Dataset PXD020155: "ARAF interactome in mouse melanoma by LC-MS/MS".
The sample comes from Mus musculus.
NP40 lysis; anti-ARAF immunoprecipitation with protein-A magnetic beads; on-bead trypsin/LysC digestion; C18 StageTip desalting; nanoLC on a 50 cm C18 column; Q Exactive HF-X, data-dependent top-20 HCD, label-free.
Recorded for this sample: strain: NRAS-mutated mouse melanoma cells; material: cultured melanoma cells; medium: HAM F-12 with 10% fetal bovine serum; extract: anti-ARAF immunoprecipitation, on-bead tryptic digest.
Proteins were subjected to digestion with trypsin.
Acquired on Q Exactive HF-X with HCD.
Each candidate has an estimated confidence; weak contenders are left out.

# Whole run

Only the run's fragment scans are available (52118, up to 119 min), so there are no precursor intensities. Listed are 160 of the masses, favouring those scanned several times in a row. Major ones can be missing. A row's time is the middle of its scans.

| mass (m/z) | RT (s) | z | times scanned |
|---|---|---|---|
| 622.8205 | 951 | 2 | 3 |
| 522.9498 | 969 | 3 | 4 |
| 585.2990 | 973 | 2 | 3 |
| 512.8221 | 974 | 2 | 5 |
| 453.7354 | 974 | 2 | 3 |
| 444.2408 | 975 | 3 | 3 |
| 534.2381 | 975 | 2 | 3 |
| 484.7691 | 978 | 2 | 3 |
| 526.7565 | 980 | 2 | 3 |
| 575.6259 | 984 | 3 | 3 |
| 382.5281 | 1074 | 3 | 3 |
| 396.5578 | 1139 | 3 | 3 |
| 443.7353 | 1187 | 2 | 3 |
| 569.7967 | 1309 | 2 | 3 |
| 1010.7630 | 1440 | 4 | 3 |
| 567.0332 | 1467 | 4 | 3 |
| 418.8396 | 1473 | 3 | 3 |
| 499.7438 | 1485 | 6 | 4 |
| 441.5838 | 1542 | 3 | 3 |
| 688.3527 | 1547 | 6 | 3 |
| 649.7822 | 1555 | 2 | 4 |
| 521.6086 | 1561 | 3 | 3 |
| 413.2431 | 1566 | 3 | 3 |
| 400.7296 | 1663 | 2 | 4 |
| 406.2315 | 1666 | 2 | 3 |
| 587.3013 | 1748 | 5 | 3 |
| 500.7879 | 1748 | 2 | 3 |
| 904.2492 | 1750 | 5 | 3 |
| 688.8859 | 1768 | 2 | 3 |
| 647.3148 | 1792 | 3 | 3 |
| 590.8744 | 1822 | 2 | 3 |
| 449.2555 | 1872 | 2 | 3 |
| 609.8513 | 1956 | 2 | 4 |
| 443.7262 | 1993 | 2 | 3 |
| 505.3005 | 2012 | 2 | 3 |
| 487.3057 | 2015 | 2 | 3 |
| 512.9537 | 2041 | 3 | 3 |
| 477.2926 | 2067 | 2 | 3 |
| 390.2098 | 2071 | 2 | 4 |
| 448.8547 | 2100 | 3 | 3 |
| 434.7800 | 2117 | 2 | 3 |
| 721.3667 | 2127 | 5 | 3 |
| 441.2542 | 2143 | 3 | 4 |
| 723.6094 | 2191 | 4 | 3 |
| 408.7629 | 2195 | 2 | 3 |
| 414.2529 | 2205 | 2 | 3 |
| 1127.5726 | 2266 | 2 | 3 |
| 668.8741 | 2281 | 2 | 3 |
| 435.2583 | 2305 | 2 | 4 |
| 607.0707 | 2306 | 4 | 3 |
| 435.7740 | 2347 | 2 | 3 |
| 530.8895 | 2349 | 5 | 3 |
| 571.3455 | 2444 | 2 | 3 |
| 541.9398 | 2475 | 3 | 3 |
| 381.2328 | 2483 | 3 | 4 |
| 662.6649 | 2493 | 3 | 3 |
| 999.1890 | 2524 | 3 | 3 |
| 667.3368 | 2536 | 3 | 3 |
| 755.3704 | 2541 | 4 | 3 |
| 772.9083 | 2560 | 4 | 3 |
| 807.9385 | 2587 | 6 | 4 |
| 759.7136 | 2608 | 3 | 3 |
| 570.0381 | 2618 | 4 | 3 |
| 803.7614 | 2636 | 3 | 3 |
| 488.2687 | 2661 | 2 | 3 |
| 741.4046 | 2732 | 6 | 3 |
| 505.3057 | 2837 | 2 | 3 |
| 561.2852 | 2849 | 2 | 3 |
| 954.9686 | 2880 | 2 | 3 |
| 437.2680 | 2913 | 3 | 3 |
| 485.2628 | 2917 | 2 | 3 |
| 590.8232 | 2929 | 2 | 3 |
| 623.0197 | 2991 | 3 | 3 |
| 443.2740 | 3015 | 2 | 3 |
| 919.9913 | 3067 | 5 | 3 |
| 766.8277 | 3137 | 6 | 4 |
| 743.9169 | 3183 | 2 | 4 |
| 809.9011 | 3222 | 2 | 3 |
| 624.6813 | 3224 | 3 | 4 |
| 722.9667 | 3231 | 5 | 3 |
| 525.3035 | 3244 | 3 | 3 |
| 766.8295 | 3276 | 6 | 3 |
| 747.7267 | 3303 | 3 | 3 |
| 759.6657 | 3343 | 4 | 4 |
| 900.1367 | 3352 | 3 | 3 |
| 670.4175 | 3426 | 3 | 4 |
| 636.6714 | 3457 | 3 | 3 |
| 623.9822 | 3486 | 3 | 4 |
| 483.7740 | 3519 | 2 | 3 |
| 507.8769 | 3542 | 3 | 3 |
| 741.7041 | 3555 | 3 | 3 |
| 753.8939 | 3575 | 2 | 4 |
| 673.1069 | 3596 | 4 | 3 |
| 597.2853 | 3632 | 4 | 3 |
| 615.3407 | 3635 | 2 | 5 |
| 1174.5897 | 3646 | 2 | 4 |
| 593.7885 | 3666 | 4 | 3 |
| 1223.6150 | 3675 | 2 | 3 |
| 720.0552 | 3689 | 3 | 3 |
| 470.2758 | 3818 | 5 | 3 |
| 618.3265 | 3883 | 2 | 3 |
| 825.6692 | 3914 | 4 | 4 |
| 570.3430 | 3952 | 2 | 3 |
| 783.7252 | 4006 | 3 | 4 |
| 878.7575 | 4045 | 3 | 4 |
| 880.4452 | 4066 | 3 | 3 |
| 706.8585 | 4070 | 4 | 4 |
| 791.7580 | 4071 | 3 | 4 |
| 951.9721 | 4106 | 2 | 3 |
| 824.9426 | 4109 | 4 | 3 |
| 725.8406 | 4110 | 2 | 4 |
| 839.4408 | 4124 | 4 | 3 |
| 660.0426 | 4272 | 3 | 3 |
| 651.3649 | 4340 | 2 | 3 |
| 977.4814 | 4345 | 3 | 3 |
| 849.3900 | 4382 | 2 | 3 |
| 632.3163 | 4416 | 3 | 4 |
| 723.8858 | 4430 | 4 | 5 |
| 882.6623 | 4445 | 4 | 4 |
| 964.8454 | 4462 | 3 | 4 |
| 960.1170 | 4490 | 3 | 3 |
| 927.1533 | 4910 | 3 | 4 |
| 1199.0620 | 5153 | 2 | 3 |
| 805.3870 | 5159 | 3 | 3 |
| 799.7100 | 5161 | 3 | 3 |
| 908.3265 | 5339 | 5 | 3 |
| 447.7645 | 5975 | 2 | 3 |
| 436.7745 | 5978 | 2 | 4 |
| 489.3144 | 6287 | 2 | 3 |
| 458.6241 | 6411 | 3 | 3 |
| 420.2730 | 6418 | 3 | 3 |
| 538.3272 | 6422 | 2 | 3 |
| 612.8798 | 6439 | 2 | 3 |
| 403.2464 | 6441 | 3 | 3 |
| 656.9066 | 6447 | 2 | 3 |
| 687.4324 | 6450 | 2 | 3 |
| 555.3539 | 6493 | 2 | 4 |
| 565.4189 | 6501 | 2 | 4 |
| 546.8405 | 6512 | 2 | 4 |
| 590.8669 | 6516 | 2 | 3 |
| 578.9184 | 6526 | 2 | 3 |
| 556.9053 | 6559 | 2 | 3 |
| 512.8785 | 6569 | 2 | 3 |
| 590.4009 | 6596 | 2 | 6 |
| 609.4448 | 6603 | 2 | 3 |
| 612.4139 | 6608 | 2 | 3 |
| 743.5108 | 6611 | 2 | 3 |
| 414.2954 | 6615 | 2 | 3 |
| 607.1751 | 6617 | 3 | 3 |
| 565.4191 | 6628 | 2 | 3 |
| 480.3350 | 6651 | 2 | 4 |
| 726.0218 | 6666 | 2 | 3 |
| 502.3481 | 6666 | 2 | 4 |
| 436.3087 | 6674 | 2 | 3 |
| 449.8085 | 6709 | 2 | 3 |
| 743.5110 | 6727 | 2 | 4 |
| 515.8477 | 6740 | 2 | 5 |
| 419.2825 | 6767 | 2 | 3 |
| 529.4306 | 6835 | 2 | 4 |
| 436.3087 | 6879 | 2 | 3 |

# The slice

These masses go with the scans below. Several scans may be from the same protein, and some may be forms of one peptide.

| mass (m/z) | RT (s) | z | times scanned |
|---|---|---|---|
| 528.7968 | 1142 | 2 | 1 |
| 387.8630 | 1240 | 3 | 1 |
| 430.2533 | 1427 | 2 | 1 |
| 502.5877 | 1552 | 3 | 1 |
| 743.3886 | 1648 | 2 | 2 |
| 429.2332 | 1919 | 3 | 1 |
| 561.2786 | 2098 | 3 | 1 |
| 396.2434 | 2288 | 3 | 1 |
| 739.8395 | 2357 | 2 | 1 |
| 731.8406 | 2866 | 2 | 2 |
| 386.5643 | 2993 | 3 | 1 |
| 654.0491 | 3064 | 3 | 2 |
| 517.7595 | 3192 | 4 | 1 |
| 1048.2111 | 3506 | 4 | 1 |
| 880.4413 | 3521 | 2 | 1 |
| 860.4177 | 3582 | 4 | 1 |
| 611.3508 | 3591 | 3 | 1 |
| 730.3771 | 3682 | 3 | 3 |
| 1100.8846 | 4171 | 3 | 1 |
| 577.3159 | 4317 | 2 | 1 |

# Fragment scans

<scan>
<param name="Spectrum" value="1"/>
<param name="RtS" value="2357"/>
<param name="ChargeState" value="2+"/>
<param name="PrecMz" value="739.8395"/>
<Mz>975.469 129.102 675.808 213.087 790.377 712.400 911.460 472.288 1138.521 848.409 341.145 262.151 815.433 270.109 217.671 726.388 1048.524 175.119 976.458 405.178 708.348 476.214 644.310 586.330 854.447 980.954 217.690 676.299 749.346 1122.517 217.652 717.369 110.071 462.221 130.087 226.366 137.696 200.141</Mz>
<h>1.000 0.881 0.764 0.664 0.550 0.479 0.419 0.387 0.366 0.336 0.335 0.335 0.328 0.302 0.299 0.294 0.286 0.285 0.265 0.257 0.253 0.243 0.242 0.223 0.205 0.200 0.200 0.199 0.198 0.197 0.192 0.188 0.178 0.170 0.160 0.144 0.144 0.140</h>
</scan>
Annotated peaks: 175.119 (y1 +R); 262.151 (y2 +S); 472.288 (y4 +PI); 586.330 (y5 +N); 790.377 (y7 +GM(ox)); 975.469 (y9 +GQ); 1138.521 (y10 +Y); 675.808 (y12 2+ +PD); 341.145 (b4); 726.388 (y7-CH4SO); 854.447 (y8-CH4SO); 270.109 (int. GPD)
Rank 1: AGPDYGQGM(ox)NPISR
Chance of being right: 99%

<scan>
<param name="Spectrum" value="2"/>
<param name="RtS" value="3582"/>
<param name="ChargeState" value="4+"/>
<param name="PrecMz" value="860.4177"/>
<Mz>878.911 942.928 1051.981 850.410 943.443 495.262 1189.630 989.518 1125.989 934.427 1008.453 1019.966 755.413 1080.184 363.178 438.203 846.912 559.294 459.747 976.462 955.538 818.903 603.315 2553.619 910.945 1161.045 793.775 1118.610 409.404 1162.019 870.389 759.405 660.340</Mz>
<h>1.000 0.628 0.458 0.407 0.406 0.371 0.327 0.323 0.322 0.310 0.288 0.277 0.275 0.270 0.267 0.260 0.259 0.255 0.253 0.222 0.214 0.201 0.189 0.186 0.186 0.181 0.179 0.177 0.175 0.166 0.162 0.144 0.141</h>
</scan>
Annotated peaks: 438.203 (y4); 850.410 (y15 2+); 878.911 (y16 2+ +G); 942.928 (y17 2+ +Q); 1008.453 (y18 2+ +M); 1051.981 (y19 2+ +S); 1161.045 (y21 2+ +AF); 1080.184 (y30 3+); 660.340 (b7); 759.405 (b8 +V); 955.538 (b10 +PV); 1118.610 (b11 +Y); 1189.630 (b12 +A); 846.912 (y16-CH4SO 2+); 870.389 (y16-NH3 2+); 910.945 (y17-CH4SO 2+); 934.427 (y17-NH3 2+); 976.462 (y18-CH4SO 2+); 363.178 (int. PGAH)
Rank 1: TVPGAHPVPVYAFSMQGPTYREEASQTVGSM(ox)K
Chance of being right: 90%

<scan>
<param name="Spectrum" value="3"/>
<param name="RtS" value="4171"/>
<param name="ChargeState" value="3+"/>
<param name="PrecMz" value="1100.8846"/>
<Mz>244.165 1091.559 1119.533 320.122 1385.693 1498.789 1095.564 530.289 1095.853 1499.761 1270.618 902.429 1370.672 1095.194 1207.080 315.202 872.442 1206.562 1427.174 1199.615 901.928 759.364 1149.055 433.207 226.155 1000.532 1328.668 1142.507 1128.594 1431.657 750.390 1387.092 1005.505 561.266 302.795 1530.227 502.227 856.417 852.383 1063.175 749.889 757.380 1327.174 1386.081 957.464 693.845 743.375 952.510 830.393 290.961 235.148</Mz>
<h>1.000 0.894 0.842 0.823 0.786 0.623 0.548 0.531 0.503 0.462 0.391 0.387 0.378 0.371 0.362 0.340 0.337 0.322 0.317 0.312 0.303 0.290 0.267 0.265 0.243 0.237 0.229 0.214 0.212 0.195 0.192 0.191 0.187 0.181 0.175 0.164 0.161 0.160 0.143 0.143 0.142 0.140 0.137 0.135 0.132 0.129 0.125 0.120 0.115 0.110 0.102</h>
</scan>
Annotated peaks: none made
Rank 1: no reliable match

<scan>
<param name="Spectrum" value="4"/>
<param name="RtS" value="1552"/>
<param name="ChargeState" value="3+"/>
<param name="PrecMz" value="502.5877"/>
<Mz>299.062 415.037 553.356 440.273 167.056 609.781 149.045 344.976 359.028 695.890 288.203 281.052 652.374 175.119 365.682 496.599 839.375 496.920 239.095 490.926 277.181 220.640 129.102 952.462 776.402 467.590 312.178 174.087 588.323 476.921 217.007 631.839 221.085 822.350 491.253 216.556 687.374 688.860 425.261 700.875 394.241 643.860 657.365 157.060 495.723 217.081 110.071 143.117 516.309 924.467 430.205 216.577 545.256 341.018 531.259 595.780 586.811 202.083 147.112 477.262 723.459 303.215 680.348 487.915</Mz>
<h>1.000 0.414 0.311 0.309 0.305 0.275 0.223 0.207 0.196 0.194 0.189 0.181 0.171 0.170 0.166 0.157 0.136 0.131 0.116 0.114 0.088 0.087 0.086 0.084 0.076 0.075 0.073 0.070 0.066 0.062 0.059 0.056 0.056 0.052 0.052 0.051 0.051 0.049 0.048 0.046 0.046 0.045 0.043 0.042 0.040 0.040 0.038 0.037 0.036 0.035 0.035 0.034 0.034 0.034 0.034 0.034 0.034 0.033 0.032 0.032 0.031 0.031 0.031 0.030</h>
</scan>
Annotated peaks: 175.119 (y1 +R); 288.203 (y2 +L); 516.309 (y4 +VE); 776.402 (y6 +EM); 365.682 (b6 2+); 430.205 (b7 2+ +E); 495.723 (b8 2+ +M); 545.256 (b9 2+ +V); 609.781 (b10 2+ +E); 496.920 (p-NH3 3+)
Rank 1: RSRNTDEMVELR
Chance of being right: 99%

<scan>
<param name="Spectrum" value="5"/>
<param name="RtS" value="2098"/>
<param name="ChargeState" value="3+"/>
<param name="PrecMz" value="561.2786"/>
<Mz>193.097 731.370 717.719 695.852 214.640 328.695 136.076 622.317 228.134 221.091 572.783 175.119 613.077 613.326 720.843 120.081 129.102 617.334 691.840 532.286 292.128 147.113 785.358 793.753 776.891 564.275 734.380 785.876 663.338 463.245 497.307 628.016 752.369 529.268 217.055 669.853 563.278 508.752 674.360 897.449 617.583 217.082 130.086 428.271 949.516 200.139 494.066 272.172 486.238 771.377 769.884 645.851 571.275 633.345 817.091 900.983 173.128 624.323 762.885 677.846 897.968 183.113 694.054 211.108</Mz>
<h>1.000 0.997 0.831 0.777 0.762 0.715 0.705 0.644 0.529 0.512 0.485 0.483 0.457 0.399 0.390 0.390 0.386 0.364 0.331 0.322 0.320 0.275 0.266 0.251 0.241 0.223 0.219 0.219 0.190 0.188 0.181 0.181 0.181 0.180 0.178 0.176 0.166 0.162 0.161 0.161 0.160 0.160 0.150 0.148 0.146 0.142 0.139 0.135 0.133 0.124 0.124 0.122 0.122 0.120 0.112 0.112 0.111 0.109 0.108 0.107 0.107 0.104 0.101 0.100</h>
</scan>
Annotated peaks: 175.119 (y1 +R); 508.752 (y8 2+); 572.783 (y9 2+ +Q); 622.317 (y10 2+ +V); 695.852 (y11 2+ +F); 731.370 (y12 2+ +A); 221.091 (b2 +GY); 292.128 (b3 +A); 564.275 (y9-NH3 2+); 193.097 (a2); 120.081 (F immonium); 136.076 (Y immonium)
Rank 1: GYAFVQYANERHAR
Chance of being right: 90%

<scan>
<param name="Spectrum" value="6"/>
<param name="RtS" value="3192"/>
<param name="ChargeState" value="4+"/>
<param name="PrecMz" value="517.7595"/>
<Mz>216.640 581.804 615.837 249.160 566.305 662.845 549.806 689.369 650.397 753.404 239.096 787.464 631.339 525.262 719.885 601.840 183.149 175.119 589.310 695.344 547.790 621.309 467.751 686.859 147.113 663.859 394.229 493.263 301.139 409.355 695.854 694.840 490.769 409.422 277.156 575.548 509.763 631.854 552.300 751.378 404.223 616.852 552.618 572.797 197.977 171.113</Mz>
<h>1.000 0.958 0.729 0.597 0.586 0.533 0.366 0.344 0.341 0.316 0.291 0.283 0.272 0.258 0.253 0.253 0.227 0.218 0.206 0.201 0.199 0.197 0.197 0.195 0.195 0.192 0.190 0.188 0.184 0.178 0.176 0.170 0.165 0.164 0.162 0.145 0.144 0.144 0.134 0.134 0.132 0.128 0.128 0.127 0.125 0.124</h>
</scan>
Annotated peaks: 147.113 (y1 +K); 650.397 (y5); 787.464 (y6 +H); 394.229 (y6 2+); 467.751 (y7 2+ +M(ox)); 525.262 (y8 2+ +D); 581.804 (y9 2+ +L); 631.339 (y10 2+ +V); 695.854 (y11 2+ +E); 277.156 (b2 +LY); 493.263 (y8-CH4SO 2+); 549.806 (y9-CH4SO 2+); 572.797 (y9-H2O 2+); 663.859 (y11-CH4SO 2+); 686.859 (y11-H2O 2+); 751.378 (y12-NH3 2+); 249.160 (a2)
Rank 1: LYASDQEVLDM(ox)HSFLRK
Chance of being right: 99%

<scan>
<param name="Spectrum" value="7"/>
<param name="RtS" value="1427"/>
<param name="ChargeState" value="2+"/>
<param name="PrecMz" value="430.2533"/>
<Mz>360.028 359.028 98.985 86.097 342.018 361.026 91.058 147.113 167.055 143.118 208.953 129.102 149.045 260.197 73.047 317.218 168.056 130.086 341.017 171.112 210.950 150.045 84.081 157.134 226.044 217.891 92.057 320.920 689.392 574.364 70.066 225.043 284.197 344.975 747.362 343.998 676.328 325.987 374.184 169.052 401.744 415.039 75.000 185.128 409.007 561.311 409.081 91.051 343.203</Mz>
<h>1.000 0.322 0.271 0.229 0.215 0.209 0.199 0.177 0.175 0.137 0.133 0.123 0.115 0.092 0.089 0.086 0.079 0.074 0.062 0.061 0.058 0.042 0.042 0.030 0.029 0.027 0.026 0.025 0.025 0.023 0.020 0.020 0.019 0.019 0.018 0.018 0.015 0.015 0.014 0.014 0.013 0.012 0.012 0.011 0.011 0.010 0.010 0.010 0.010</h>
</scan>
Annotated peaks: 147.113 (y1 +K); 260.197 (y2 +L); 317.218 (y3 +G); 574.364 (y5 +TR); 689.392 (y6 +D); 401.744 (y7 2+ +L); 171.112 (b2 +GL); 129.102 (y1-H2O); 130.086 (y1-NH3); 143.118 (a2); 84.081 (K-NH3 immonium); 86.097 (L/I immonium)
Rank 1: GLDTRGLK
Chance of being right: 98%

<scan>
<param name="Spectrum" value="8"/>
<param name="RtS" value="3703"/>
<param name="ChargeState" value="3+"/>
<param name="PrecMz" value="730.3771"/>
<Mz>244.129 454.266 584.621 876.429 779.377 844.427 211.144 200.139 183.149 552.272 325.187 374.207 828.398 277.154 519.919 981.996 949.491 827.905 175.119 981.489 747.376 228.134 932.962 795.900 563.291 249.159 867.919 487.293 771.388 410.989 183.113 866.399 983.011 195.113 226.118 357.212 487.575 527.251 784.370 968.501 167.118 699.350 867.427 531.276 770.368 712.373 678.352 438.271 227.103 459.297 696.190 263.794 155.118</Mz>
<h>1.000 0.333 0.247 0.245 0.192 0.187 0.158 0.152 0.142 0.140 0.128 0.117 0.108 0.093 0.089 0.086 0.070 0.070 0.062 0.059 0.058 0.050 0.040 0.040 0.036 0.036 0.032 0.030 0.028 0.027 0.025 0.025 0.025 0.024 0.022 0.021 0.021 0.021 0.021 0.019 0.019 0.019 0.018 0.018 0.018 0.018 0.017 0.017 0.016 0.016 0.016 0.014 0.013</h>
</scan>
Annotated peaks: 175.119 (y1 +R); 784.370 (y6); 779.377 (y14 2+); 827.905 (y15 2+ +P); 876.429 (y16 2+ +P); 981.489 (y18 2+ +PL); 228.134 (b2 +NL); 325.187 (b3 +P); 438.271 (b4 +L); 747.376 (y14-CH4SO 2+); 770.368 (y14-H2O 2+); 795.900 (y15-CH4SO 2+); 844.427 (y16-CH4SO 2+); 867.427 (y16-H2O 2+); 867.919 (y16-NH3 2+); 200.139 (a2); 981.996 (y18 2+ M+1)
Rank 1: NLPLPPPPPPRGGDLM(ox)AYDR
Chance of being right: 90%

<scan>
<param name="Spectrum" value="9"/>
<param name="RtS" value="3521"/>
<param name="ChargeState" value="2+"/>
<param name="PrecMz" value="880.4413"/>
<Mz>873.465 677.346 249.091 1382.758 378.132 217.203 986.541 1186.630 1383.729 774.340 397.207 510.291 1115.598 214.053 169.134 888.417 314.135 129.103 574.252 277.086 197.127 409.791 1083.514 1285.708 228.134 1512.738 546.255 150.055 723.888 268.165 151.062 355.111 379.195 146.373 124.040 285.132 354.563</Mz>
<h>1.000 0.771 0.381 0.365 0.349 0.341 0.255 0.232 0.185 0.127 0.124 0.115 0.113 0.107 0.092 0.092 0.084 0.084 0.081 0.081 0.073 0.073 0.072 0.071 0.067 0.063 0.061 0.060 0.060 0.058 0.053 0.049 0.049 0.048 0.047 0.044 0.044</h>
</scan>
Annotated peaks: 677.346 (y7); 873.465 (y9 +PV); 986.541 (y10 +L); 1115.598 (y11 +E); 1186.630 (y12 +A); 1285.708 (y13 +V); 1382.758 (y14 +P); 249.091 (b2 +TM(ox)); 378.132 (b3 +E); 574.252 (b5 +PV); 774.340 (b7 +AE); 129.103 (y1-H2O); 314.135 (b3-CH4SO); 546.255 (a5); 169.134 (int. PV-CO); 197.127 (int. PV); 268.165 (int. PVA); 277.086 (int. M(ox)E); 397.207 (int. EPVA); 510.291 (int. PVAEL)
Rank 1: TM(ox)EPVAELPVPSATSSK
Chance of being right: 99%

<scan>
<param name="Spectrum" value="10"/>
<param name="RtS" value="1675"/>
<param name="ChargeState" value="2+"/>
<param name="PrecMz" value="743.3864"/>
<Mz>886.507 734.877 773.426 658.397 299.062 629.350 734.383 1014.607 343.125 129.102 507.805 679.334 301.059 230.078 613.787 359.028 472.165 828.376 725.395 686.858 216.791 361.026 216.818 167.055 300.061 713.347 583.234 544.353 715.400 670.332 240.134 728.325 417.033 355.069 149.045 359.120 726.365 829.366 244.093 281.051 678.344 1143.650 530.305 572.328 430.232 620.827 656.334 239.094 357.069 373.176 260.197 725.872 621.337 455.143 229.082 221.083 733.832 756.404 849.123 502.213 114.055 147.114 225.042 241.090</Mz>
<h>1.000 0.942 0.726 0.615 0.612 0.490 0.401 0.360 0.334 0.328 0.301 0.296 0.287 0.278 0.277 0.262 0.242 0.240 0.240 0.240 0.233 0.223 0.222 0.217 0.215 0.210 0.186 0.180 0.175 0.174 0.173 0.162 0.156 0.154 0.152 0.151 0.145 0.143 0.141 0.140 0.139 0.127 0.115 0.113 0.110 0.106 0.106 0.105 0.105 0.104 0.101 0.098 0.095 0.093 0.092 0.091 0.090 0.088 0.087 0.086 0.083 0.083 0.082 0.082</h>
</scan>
Annotated peaks: 147.114 (y1 +K); 260.197 (y2 +L); 544.353 (y4 +QR); 658.397 (y5 +N); 773.426 (y6 +D); 886.507 (y7 +L); 1014.607 (y8 +K); 507.805 (y8 2+); 1143.650 (y9 +E); 572.328 (y9 2+); 629.350 (y10 2+ +N); 686.858 (y11 2+ +D); 114.055 (b1 +(ac)-A); 229.082 (b2 +D); 343.125 (b3 +N); 472.165 (b4 +E); 713.347 (b6 +KL); 828.376 (b7 +D); 613.787 (b10 2+ +NQR); 670.332 (b11 2+ +L); 129.102 (y1-H2O); 756.404 (y6-NH3); 620.827 (y10-NH3 2+); 678.344 (y11-NH3 2+); 455.143 (b4-NH3); 583.234 (b5-NH3); 734.383 (p-H2O 2+); 734.877 (p-NH3 2+); 230.078 (int. DN); 244.093 (int. NE); 359.120 (int. DNE)
Rank 1: (ac)-ADNEKLDNQRLK
Chance of being right: 99%

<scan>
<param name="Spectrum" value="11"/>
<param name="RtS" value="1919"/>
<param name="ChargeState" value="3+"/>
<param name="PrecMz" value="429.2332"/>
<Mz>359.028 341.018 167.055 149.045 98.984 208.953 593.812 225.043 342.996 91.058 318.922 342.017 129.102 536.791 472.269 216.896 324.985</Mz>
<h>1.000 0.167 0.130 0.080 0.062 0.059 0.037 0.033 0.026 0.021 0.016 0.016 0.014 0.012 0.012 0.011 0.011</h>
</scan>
Annotated peaks: 472.269 (y7 2+); 536.791 (y8 2+ +E); 593.812 (y9 2+ +N)
Rank 1: VNELREELQR
Chance of being right: 90%

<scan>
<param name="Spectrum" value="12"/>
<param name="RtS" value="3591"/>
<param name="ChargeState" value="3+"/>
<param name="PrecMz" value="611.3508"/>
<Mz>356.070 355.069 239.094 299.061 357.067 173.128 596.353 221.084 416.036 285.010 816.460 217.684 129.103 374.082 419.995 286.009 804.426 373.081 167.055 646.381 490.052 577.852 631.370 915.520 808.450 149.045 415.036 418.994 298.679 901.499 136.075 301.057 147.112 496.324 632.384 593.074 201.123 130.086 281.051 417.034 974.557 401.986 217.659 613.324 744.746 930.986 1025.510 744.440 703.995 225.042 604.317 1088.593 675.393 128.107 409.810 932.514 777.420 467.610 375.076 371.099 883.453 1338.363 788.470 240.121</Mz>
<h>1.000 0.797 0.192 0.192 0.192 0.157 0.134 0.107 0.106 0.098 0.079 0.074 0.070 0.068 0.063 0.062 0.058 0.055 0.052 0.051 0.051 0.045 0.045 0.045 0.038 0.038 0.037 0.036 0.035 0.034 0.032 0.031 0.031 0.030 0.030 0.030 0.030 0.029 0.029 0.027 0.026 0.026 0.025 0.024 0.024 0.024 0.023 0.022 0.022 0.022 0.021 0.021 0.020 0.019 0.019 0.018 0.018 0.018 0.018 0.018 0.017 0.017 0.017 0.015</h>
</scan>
Annotated peaks: 147.112 (y1 +K); 173.128 (y3 2+ +VV); 631.370 (y6 +NTA); 915.520 (y9 +GNL); 816.460 (y15 2+); 201.123 (b2 +SI); 804.426 (b7); 974.557 (b9 +IG); 1088.593 (b10 +N); 129.103 (y1-H2O); 130.086 (y1-NH3)
Rank 1: SINSRVFIGNLNTAVVK
Chance of being right: 90%

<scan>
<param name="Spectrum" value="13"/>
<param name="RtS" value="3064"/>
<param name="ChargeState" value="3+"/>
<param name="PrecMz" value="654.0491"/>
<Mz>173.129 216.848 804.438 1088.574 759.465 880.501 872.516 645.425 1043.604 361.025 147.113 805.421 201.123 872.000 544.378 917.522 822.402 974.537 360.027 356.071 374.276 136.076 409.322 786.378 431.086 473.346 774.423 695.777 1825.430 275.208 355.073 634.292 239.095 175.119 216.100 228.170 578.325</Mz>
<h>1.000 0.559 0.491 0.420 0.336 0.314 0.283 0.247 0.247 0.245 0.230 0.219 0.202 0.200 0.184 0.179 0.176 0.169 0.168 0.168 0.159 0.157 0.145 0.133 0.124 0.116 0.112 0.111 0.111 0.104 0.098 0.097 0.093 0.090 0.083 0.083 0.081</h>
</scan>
Relative to scan 12, this peptide measures about 128.09 Da heavier. Shared peaks include that scan's b2, b7, b9, b10 and y1. Shifted by that mass, divided by the ion's charge: scan 12's y6 to 759.465 (y7 here), y9 to 1043.604 (y10 here), y15 2+ to 880.501 (y16 2+ here).
Annotated peaks: 147.113 (y1 +K); 275.208 (y2 +K); 374.276 (y3 +V); 473.346 (y4 +V); 544.378 (y5 +A); 645.425 (y6 +T); 759.465 (y7 +N); 1043.604 (y10 +GNL); 880.501 (y16 2+); 201.123 (b2 +SI); 804.438 (b7); 917.522 (b8 +I); 974.537 (b9 +G); 1088.574 (b10 +N); 872.000 (y16-NH3 2+); 173.129 (a2); 228.170 (int. VK)
Rank 1: SINSRVFIGNLNTAVVKK
Chance of being right: 99%

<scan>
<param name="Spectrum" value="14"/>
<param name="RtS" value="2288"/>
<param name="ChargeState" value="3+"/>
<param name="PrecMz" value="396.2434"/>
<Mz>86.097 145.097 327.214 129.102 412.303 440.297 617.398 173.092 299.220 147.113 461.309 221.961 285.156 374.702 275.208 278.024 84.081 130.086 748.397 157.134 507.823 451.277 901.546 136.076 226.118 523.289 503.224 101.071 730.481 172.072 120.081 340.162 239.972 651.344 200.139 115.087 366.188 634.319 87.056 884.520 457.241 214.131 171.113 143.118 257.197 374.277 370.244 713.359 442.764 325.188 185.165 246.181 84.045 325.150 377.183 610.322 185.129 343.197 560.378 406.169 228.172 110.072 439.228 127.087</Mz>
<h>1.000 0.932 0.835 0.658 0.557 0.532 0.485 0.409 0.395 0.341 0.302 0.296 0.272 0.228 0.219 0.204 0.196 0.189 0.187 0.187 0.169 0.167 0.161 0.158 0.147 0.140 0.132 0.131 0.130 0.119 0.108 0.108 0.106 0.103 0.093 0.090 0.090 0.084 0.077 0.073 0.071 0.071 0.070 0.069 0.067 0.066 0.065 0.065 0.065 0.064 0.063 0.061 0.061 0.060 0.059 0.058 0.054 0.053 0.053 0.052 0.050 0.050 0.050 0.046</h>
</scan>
Annotated peaks: 147.113 (y1 +K); 275.208 (y2 +K); 374.277 (y3 +V); 461.309 (y4 +S); 560.378 (y5 +V); 617.398 (y6 +G); 730.481 (y7 +L); 901.546 (y9 +GN); 451.277 (y9 2+); 507.823 (y10 2+ +L); 173.092 (b2 +TA); 343.197 (b4 +LG); 457.241 (b5 +N); 129.102 (y1-H2O); 130.086 (y1-NH3); 257.197 (y2-H2O); 884.520 (y9-NH3); 442.764 (y9-NH3 2+); 325.188 (b4-H2O); 439.228 (b5-H2O); 610.322 (b7-NH3); 145.097 (a2); 143.118 (int. LG-CO); 157.134 (int. AL-CO); 171.113 (int. LG); 172.072 (int. GN); 185.129 (int. AL); 228.172 (int. VK); 285.156 (int. LGN); 84.081 (K-NH3 immonium); 86.097 (L/I immonium); 87.056 (N immonium)
Rank 1: TALGNLGVSVKK
Chance of being right: 99%

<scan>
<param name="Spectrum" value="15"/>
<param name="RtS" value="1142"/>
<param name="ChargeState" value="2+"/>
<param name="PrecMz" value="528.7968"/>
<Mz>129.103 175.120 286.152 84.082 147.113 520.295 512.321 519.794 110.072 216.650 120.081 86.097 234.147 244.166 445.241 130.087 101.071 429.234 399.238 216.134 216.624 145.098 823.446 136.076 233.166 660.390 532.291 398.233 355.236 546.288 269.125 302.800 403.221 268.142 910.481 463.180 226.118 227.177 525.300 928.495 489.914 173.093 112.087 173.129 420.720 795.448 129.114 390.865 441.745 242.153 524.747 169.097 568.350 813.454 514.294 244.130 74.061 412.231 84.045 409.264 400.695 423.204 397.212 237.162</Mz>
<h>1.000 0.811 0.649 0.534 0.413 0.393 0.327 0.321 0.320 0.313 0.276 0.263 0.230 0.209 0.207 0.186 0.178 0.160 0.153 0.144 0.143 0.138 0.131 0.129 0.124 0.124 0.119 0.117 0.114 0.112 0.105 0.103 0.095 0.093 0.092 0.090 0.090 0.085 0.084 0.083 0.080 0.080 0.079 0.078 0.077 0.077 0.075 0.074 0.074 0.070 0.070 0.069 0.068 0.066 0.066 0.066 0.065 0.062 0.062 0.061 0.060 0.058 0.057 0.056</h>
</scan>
Annotated peaks: 147.113 (y1 +K); 234.147 (y2 +S); 397.212 (y3 +Y); 525.300 (y4 +K); 532.291 (b4); 660.390 (b5 +K); 823.446 (b6 +Y); 412.231 (b6 2+); 910.481 (b7 +S); 129.103 (y1-H2O); 130.087 (y1-NH3); 216.134 (y2-H2O); 403.221 (b6-H2O 2+); 233.166 (a2); 519.794 (p-H2O 2+); 520.295 (p-NH3 2+); 84.082 (K-NH3 immonium); 86.097 (L/I immonium); 112.087 (R-NH3 immonium); 120.081 (F immonium); 129.114 (R immonium); 136.076 (Y immonium)
Rank 1: FIRDKYSK
Chance of being right: 95%

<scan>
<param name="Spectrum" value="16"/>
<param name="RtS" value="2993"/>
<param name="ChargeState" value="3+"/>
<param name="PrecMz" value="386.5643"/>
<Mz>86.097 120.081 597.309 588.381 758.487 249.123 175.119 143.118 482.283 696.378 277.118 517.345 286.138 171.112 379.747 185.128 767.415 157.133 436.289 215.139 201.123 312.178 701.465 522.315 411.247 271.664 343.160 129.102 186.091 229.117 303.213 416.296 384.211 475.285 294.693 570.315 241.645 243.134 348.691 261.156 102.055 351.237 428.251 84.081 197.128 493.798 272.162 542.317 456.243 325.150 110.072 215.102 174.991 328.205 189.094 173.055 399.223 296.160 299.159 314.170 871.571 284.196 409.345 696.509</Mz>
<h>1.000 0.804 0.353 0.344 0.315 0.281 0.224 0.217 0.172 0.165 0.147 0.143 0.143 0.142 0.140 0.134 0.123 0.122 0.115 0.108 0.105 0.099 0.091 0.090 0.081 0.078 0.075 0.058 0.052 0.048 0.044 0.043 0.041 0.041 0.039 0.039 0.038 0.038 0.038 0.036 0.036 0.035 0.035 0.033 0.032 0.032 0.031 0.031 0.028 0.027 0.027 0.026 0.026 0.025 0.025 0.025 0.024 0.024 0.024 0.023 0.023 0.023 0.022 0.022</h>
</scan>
Annotated peaks: 261.156 (y2 +NK); 475.285 (y4 +TL); 588.381 (y5 +I); 294.693 (y5 2+); 701.465 (y6 +L); 351.237 (y6 2+); 522.315 (y8 2+ +RW); 229.117 (b4 2+); 570.315 (b5 +L); 129.102 (y1-H2O); 542.317 (y9-NH3 2+); 767.415 (b7-NH3); 384.211 (b7-NH3 2+); 84.081 (K-NH3 immonium); 86.097 (L/I immonium)
Rank 1: GGRWLITLNK
Chance of being right: 95%
Likely interfering peptide: FELAVDAVHR/3 at m/z 386.21, with 175.119 (y1); 277.118 (b2); 312.178 (y2); 411.247 (y3); 482.283 (y4); 597.309 (y5); 696.378 (y6)

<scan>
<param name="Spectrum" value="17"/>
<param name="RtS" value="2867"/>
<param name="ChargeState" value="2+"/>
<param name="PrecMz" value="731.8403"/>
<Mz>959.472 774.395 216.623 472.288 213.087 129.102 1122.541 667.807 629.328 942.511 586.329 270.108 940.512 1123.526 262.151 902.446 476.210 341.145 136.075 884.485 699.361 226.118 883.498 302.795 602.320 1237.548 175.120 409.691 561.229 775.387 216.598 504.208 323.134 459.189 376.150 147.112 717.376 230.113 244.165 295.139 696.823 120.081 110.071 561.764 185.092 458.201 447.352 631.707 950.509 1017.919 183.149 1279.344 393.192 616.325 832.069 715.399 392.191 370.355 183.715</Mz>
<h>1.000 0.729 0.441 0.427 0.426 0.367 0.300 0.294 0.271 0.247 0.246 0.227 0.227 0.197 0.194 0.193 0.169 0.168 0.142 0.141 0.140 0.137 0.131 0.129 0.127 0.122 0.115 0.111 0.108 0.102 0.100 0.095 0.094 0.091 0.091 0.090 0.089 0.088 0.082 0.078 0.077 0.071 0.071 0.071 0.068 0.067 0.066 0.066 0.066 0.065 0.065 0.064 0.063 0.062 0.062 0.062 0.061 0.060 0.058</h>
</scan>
Against scan 1, this peptide measures about 16.00 Da lighter. The peaks in common include scan 1's b4, y1, y2, y4 and y5. Shifted by that mass, divided by the ion's charge: that scan's y7 to 774.395, y9 to 959.472, y10 to 1122.541, y12 2+ to 667.807.
Annotated peaks: 175.120 (y1 +R); 262.151 (y2 +S); 472.288 (y4 +PI); 586.329 (y5 +N); 717.376 (y6 +M); 774.395 (y7 +G); 902.446 (y8 +Q); 959.472 (y9 +G); 1122.541 (y10 +Y); 561.764 (y10 2+); 1237.548 (y11 +D); 667.807 (y12 2+ +P); 226.118 (b3 +AGP); 341.145 (b4 +D); 504.208 (b5 +Y); 561.229 (b6 +G); 699.361 (y6-H2O); 323.134 (b4-H2O); 476.210 (a5); 185.092 (int. PD-CO); 213.087 (int. PD); 270.108 (int. GPD); 376.150 (int. PDY); 136.075 (Y immonium)
Rank 1: AGPDYGQGMNPISR
Chance of being right: 99%

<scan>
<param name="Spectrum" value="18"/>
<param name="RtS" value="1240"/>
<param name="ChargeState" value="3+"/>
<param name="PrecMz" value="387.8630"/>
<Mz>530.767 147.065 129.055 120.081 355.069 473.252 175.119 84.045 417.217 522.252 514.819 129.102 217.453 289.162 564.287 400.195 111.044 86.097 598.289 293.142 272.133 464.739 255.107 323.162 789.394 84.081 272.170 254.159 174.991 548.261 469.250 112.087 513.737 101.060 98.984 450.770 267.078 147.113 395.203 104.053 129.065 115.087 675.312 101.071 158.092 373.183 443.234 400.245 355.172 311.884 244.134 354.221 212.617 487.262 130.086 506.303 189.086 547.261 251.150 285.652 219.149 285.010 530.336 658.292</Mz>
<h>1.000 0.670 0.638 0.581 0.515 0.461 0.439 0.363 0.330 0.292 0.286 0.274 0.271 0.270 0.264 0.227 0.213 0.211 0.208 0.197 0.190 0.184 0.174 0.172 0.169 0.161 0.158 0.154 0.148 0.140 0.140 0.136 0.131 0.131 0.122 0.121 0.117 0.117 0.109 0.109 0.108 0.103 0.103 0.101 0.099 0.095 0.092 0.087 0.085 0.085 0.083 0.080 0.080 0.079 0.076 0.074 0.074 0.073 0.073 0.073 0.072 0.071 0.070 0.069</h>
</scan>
Annotated peaks: 175.119 (y1 +R); 289.162 (y2 +N); 417.217 (y3 +Q); 564.287 (y4 +F); 789.394 (y6 +PQ); 395.203 (y6 2+); 473.252 (y7 2+ +R); 530.767 (y8 2+ +D); 373.183 (b3 +TDR); 598.289 (b5 +PQ); 158.092 (y1-NH3); 272.133 (y2-NH3); 400.195 (y3-NH3); 547.261 (y4-NH3); 675.312 (y5-NH3); 464.739 (y7-NH3 2+); 522.252 (y8-NH3 2+); 355.172 (b3-H2O); 189.086 (a2); 254.159 (int. RP); 84.045 (Q-NH3 immonium); 101.071 (Q immonium); 112.087 (R-NH3 immonium); 120.081 (F immonium)
Rank 1: TDRPQFQNR
Chance of being right: 99%

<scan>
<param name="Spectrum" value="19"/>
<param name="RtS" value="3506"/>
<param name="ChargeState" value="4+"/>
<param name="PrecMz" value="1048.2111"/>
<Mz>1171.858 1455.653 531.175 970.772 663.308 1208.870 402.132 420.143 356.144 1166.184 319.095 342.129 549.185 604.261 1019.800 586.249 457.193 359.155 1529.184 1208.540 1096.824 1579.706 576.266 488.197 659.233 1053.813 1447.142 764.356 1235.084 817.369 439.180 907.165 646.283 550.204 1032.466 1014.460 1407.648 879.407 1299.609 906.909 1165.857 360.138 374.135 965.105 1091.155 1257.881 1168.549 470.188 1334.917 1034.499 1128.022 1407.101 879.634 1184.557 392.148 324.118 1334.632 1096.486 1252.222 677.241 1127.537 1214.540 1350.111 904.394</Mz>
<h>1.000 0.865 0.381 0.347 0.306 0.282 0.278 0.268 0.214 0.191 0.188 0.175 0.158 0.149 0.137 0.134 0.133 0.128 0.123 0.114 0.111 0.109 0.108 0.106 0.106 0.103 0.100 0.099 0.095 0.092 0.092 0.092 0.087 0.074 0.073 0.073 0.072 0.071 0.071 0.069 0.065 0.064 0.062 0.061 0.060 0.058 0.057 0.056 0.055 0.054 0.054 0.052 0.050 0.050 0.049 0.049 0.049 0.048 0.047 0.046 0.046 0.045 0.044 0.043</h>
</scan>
Annotated peaks: 1579.706 (y13); 1034.499 (y17 2+); 1127.537 (y19 2+ +GE); 1184.557 (y20 2+ +N); 1235.084 (y21 2+ +T); 1299.609 (y22 2+ +E); 1350.111 (y23 2+ +T); 1455.653 (y25 2+ +PN); 970.772 (y25 3+); 1529.184 (y26 2+ +F); 1019.800 (y26 3+); 1096.486 (y28 3+ +ET); 1171.858 (y30 3+ +PE); 1214.540 (y31 3+ +Q); 319.095 (b2 +(ac)-M(ox)E); 420.143 (b3 +T); 549.185 (b4 +E); 677.241 (b5 +Q); 1447.142 (y25-NH3 2+); 356.144 (b3-CH4SO); 402.132 (b3-H2O); 531.175 (b4-H2O); 659.233 (b5-H2O); 392.148 (a3); 342.129 (int. ETE-H2O); 359.155 (int. TEQ); 360.138 (int. ETE); 457.193 (int. PEET); 488.197 (int. ETEQ); 604.261 (int. PEETF); 1096.824 (y28 3+ M+1)
Rank 1: (ac)-M(ox)ETEQPEETFPNTETNGEFGKRPAEDMEEEQAFKR
Chance of being right: 90%

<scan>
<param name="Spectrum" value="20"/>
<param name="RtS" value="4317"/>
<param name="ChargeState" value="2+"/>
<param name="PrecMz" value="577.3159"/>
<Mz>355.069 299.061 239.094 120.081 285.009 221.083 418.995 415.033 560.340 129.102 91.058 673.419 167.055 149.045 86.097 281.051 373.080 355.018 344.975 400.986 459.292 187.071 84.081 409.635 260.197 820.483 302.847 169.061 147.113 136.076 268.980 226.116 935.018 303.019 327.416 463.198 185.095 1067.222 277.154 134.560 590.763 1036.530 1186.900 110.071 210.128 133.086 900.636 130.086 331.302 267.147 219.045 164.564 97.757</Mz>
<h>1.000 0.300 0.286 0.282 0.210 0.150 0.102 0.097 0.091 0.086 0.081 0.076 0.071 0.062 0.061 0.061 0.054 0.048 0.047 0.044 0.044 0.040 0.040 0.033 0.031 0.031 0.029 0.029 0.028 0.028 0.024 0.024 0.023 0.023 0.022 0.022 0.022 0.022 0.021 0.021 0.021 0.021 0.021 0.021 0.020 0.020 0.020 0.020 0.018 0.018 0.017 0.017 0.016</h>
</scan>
Annotated peaks: 147.113 (y1 +K); 260.197 (y2 +L); 459.292 (y4 +AQ); 560.340 (y5 +T); 673.419 (y6 +L); 187.071 (b2 +EG); 129.102 (y1-H2O); 130.086 (y1-NH3); 169.061 (b2-H2O); 463.198 (b4-H2O); 84.081 (K-NH3 immonium); 86.097 (L/I immonium); 120.081 (F immonium)
Rank 1: EGFFLTAQLK
Chance of being right: 99%

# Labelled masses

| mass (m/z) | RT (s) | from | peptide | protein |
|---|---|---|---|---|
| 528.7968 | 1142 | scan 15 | FIRDKYSK | Prpf31 |
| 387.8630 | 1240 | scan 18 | TDRPQFQNR | Hnrnpul1 |
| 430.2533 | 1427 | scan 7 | GLDTRGLK | Hnrnpul1 |
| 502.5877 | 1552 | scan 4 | RSRNTDEMVELR | Hnrnpk |
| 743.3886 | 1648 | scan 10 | (ac)-ADNEKLDNQRLK | Kpna4 |
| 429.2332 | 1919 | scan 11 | VNELREELQR | Hnrnpul1 |
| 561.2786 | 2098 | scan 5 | GYAFVQYANERHAR | Raly |
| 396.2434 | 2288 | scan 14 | TALGNLGVSVKK | Polr1g |
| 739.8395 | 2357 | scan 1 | AGPDYGQGM(ox)NPISR | Stau2 |
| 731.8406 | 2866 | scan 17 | AGPDYGQGMNPISR | Stau2 |
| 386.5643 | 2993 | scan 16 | GGRWLITLNK | Eif4e |
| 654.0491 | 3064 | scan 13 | SINSRVFIGNLNTAVVKK | Raly |
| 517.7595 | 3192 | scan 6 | LYASDQEVLDM(ox)HSFLRK | Pml |
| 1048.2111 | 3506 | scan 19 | (ac)-M(ox)ETEQPEETFPNTETNGEFGKRPAEDMEEEQAFKR | Hnrnpk |
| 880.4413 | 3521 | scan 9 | TM(ox)EPVAELPVPSATSSK | Polr1g |
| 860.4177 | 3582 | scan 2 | TVPGAHPVPVYAFSMQGPTYREEASQTVGSM(ox)K | Pml |
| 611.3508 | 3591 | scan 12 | SINSRVFIGNLNTAVVK | Raly |
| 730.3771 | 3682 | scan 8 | NLPLPPPPPPRGGDLM(ox)AYDR | Hnrnpk |
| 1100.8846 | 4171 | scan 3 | no label | - |
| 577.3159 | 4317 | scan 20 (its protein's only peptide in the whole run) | EGFFLTAQLK | Thbs2 (rests on one peptide) |

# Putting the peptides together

- Scans 2 and 6: 2 peptides of Protein PML (Pml, Q60953). These scans cover residues 342-358 and 455-486 of its 885 residues.
- Scans 4, 8 and 19: 3 peptides of Heterogeneous nuclear ribonucleoprotein K (Hnrnpk, P61979). These scans cover residues 1-46 and 306-325 of its 463 residues.
- Scans 5, 12 and 13: 3 peptides of RNA-binding protein Raly (Raly, Q64012). These scans cover residues 18-35 and 56-69 of its 312 residues.
- Scans 7, 11 and 18: 3 peptides of Heterogeneous nuclear ribonucleoprotein U-like protein 1 (Hnrnpul1, Q8VDM6). These scans cover residues 8-17, 19-26 and 164-172 of its 859 residues.
- Scans 9 and 14: 2 peptides of DNA-directed RNA polymerase I subunit RPA34 (Polr1g, Q76KJ5). These scans cover residues 203-214 and 228-244 of its 399 residues.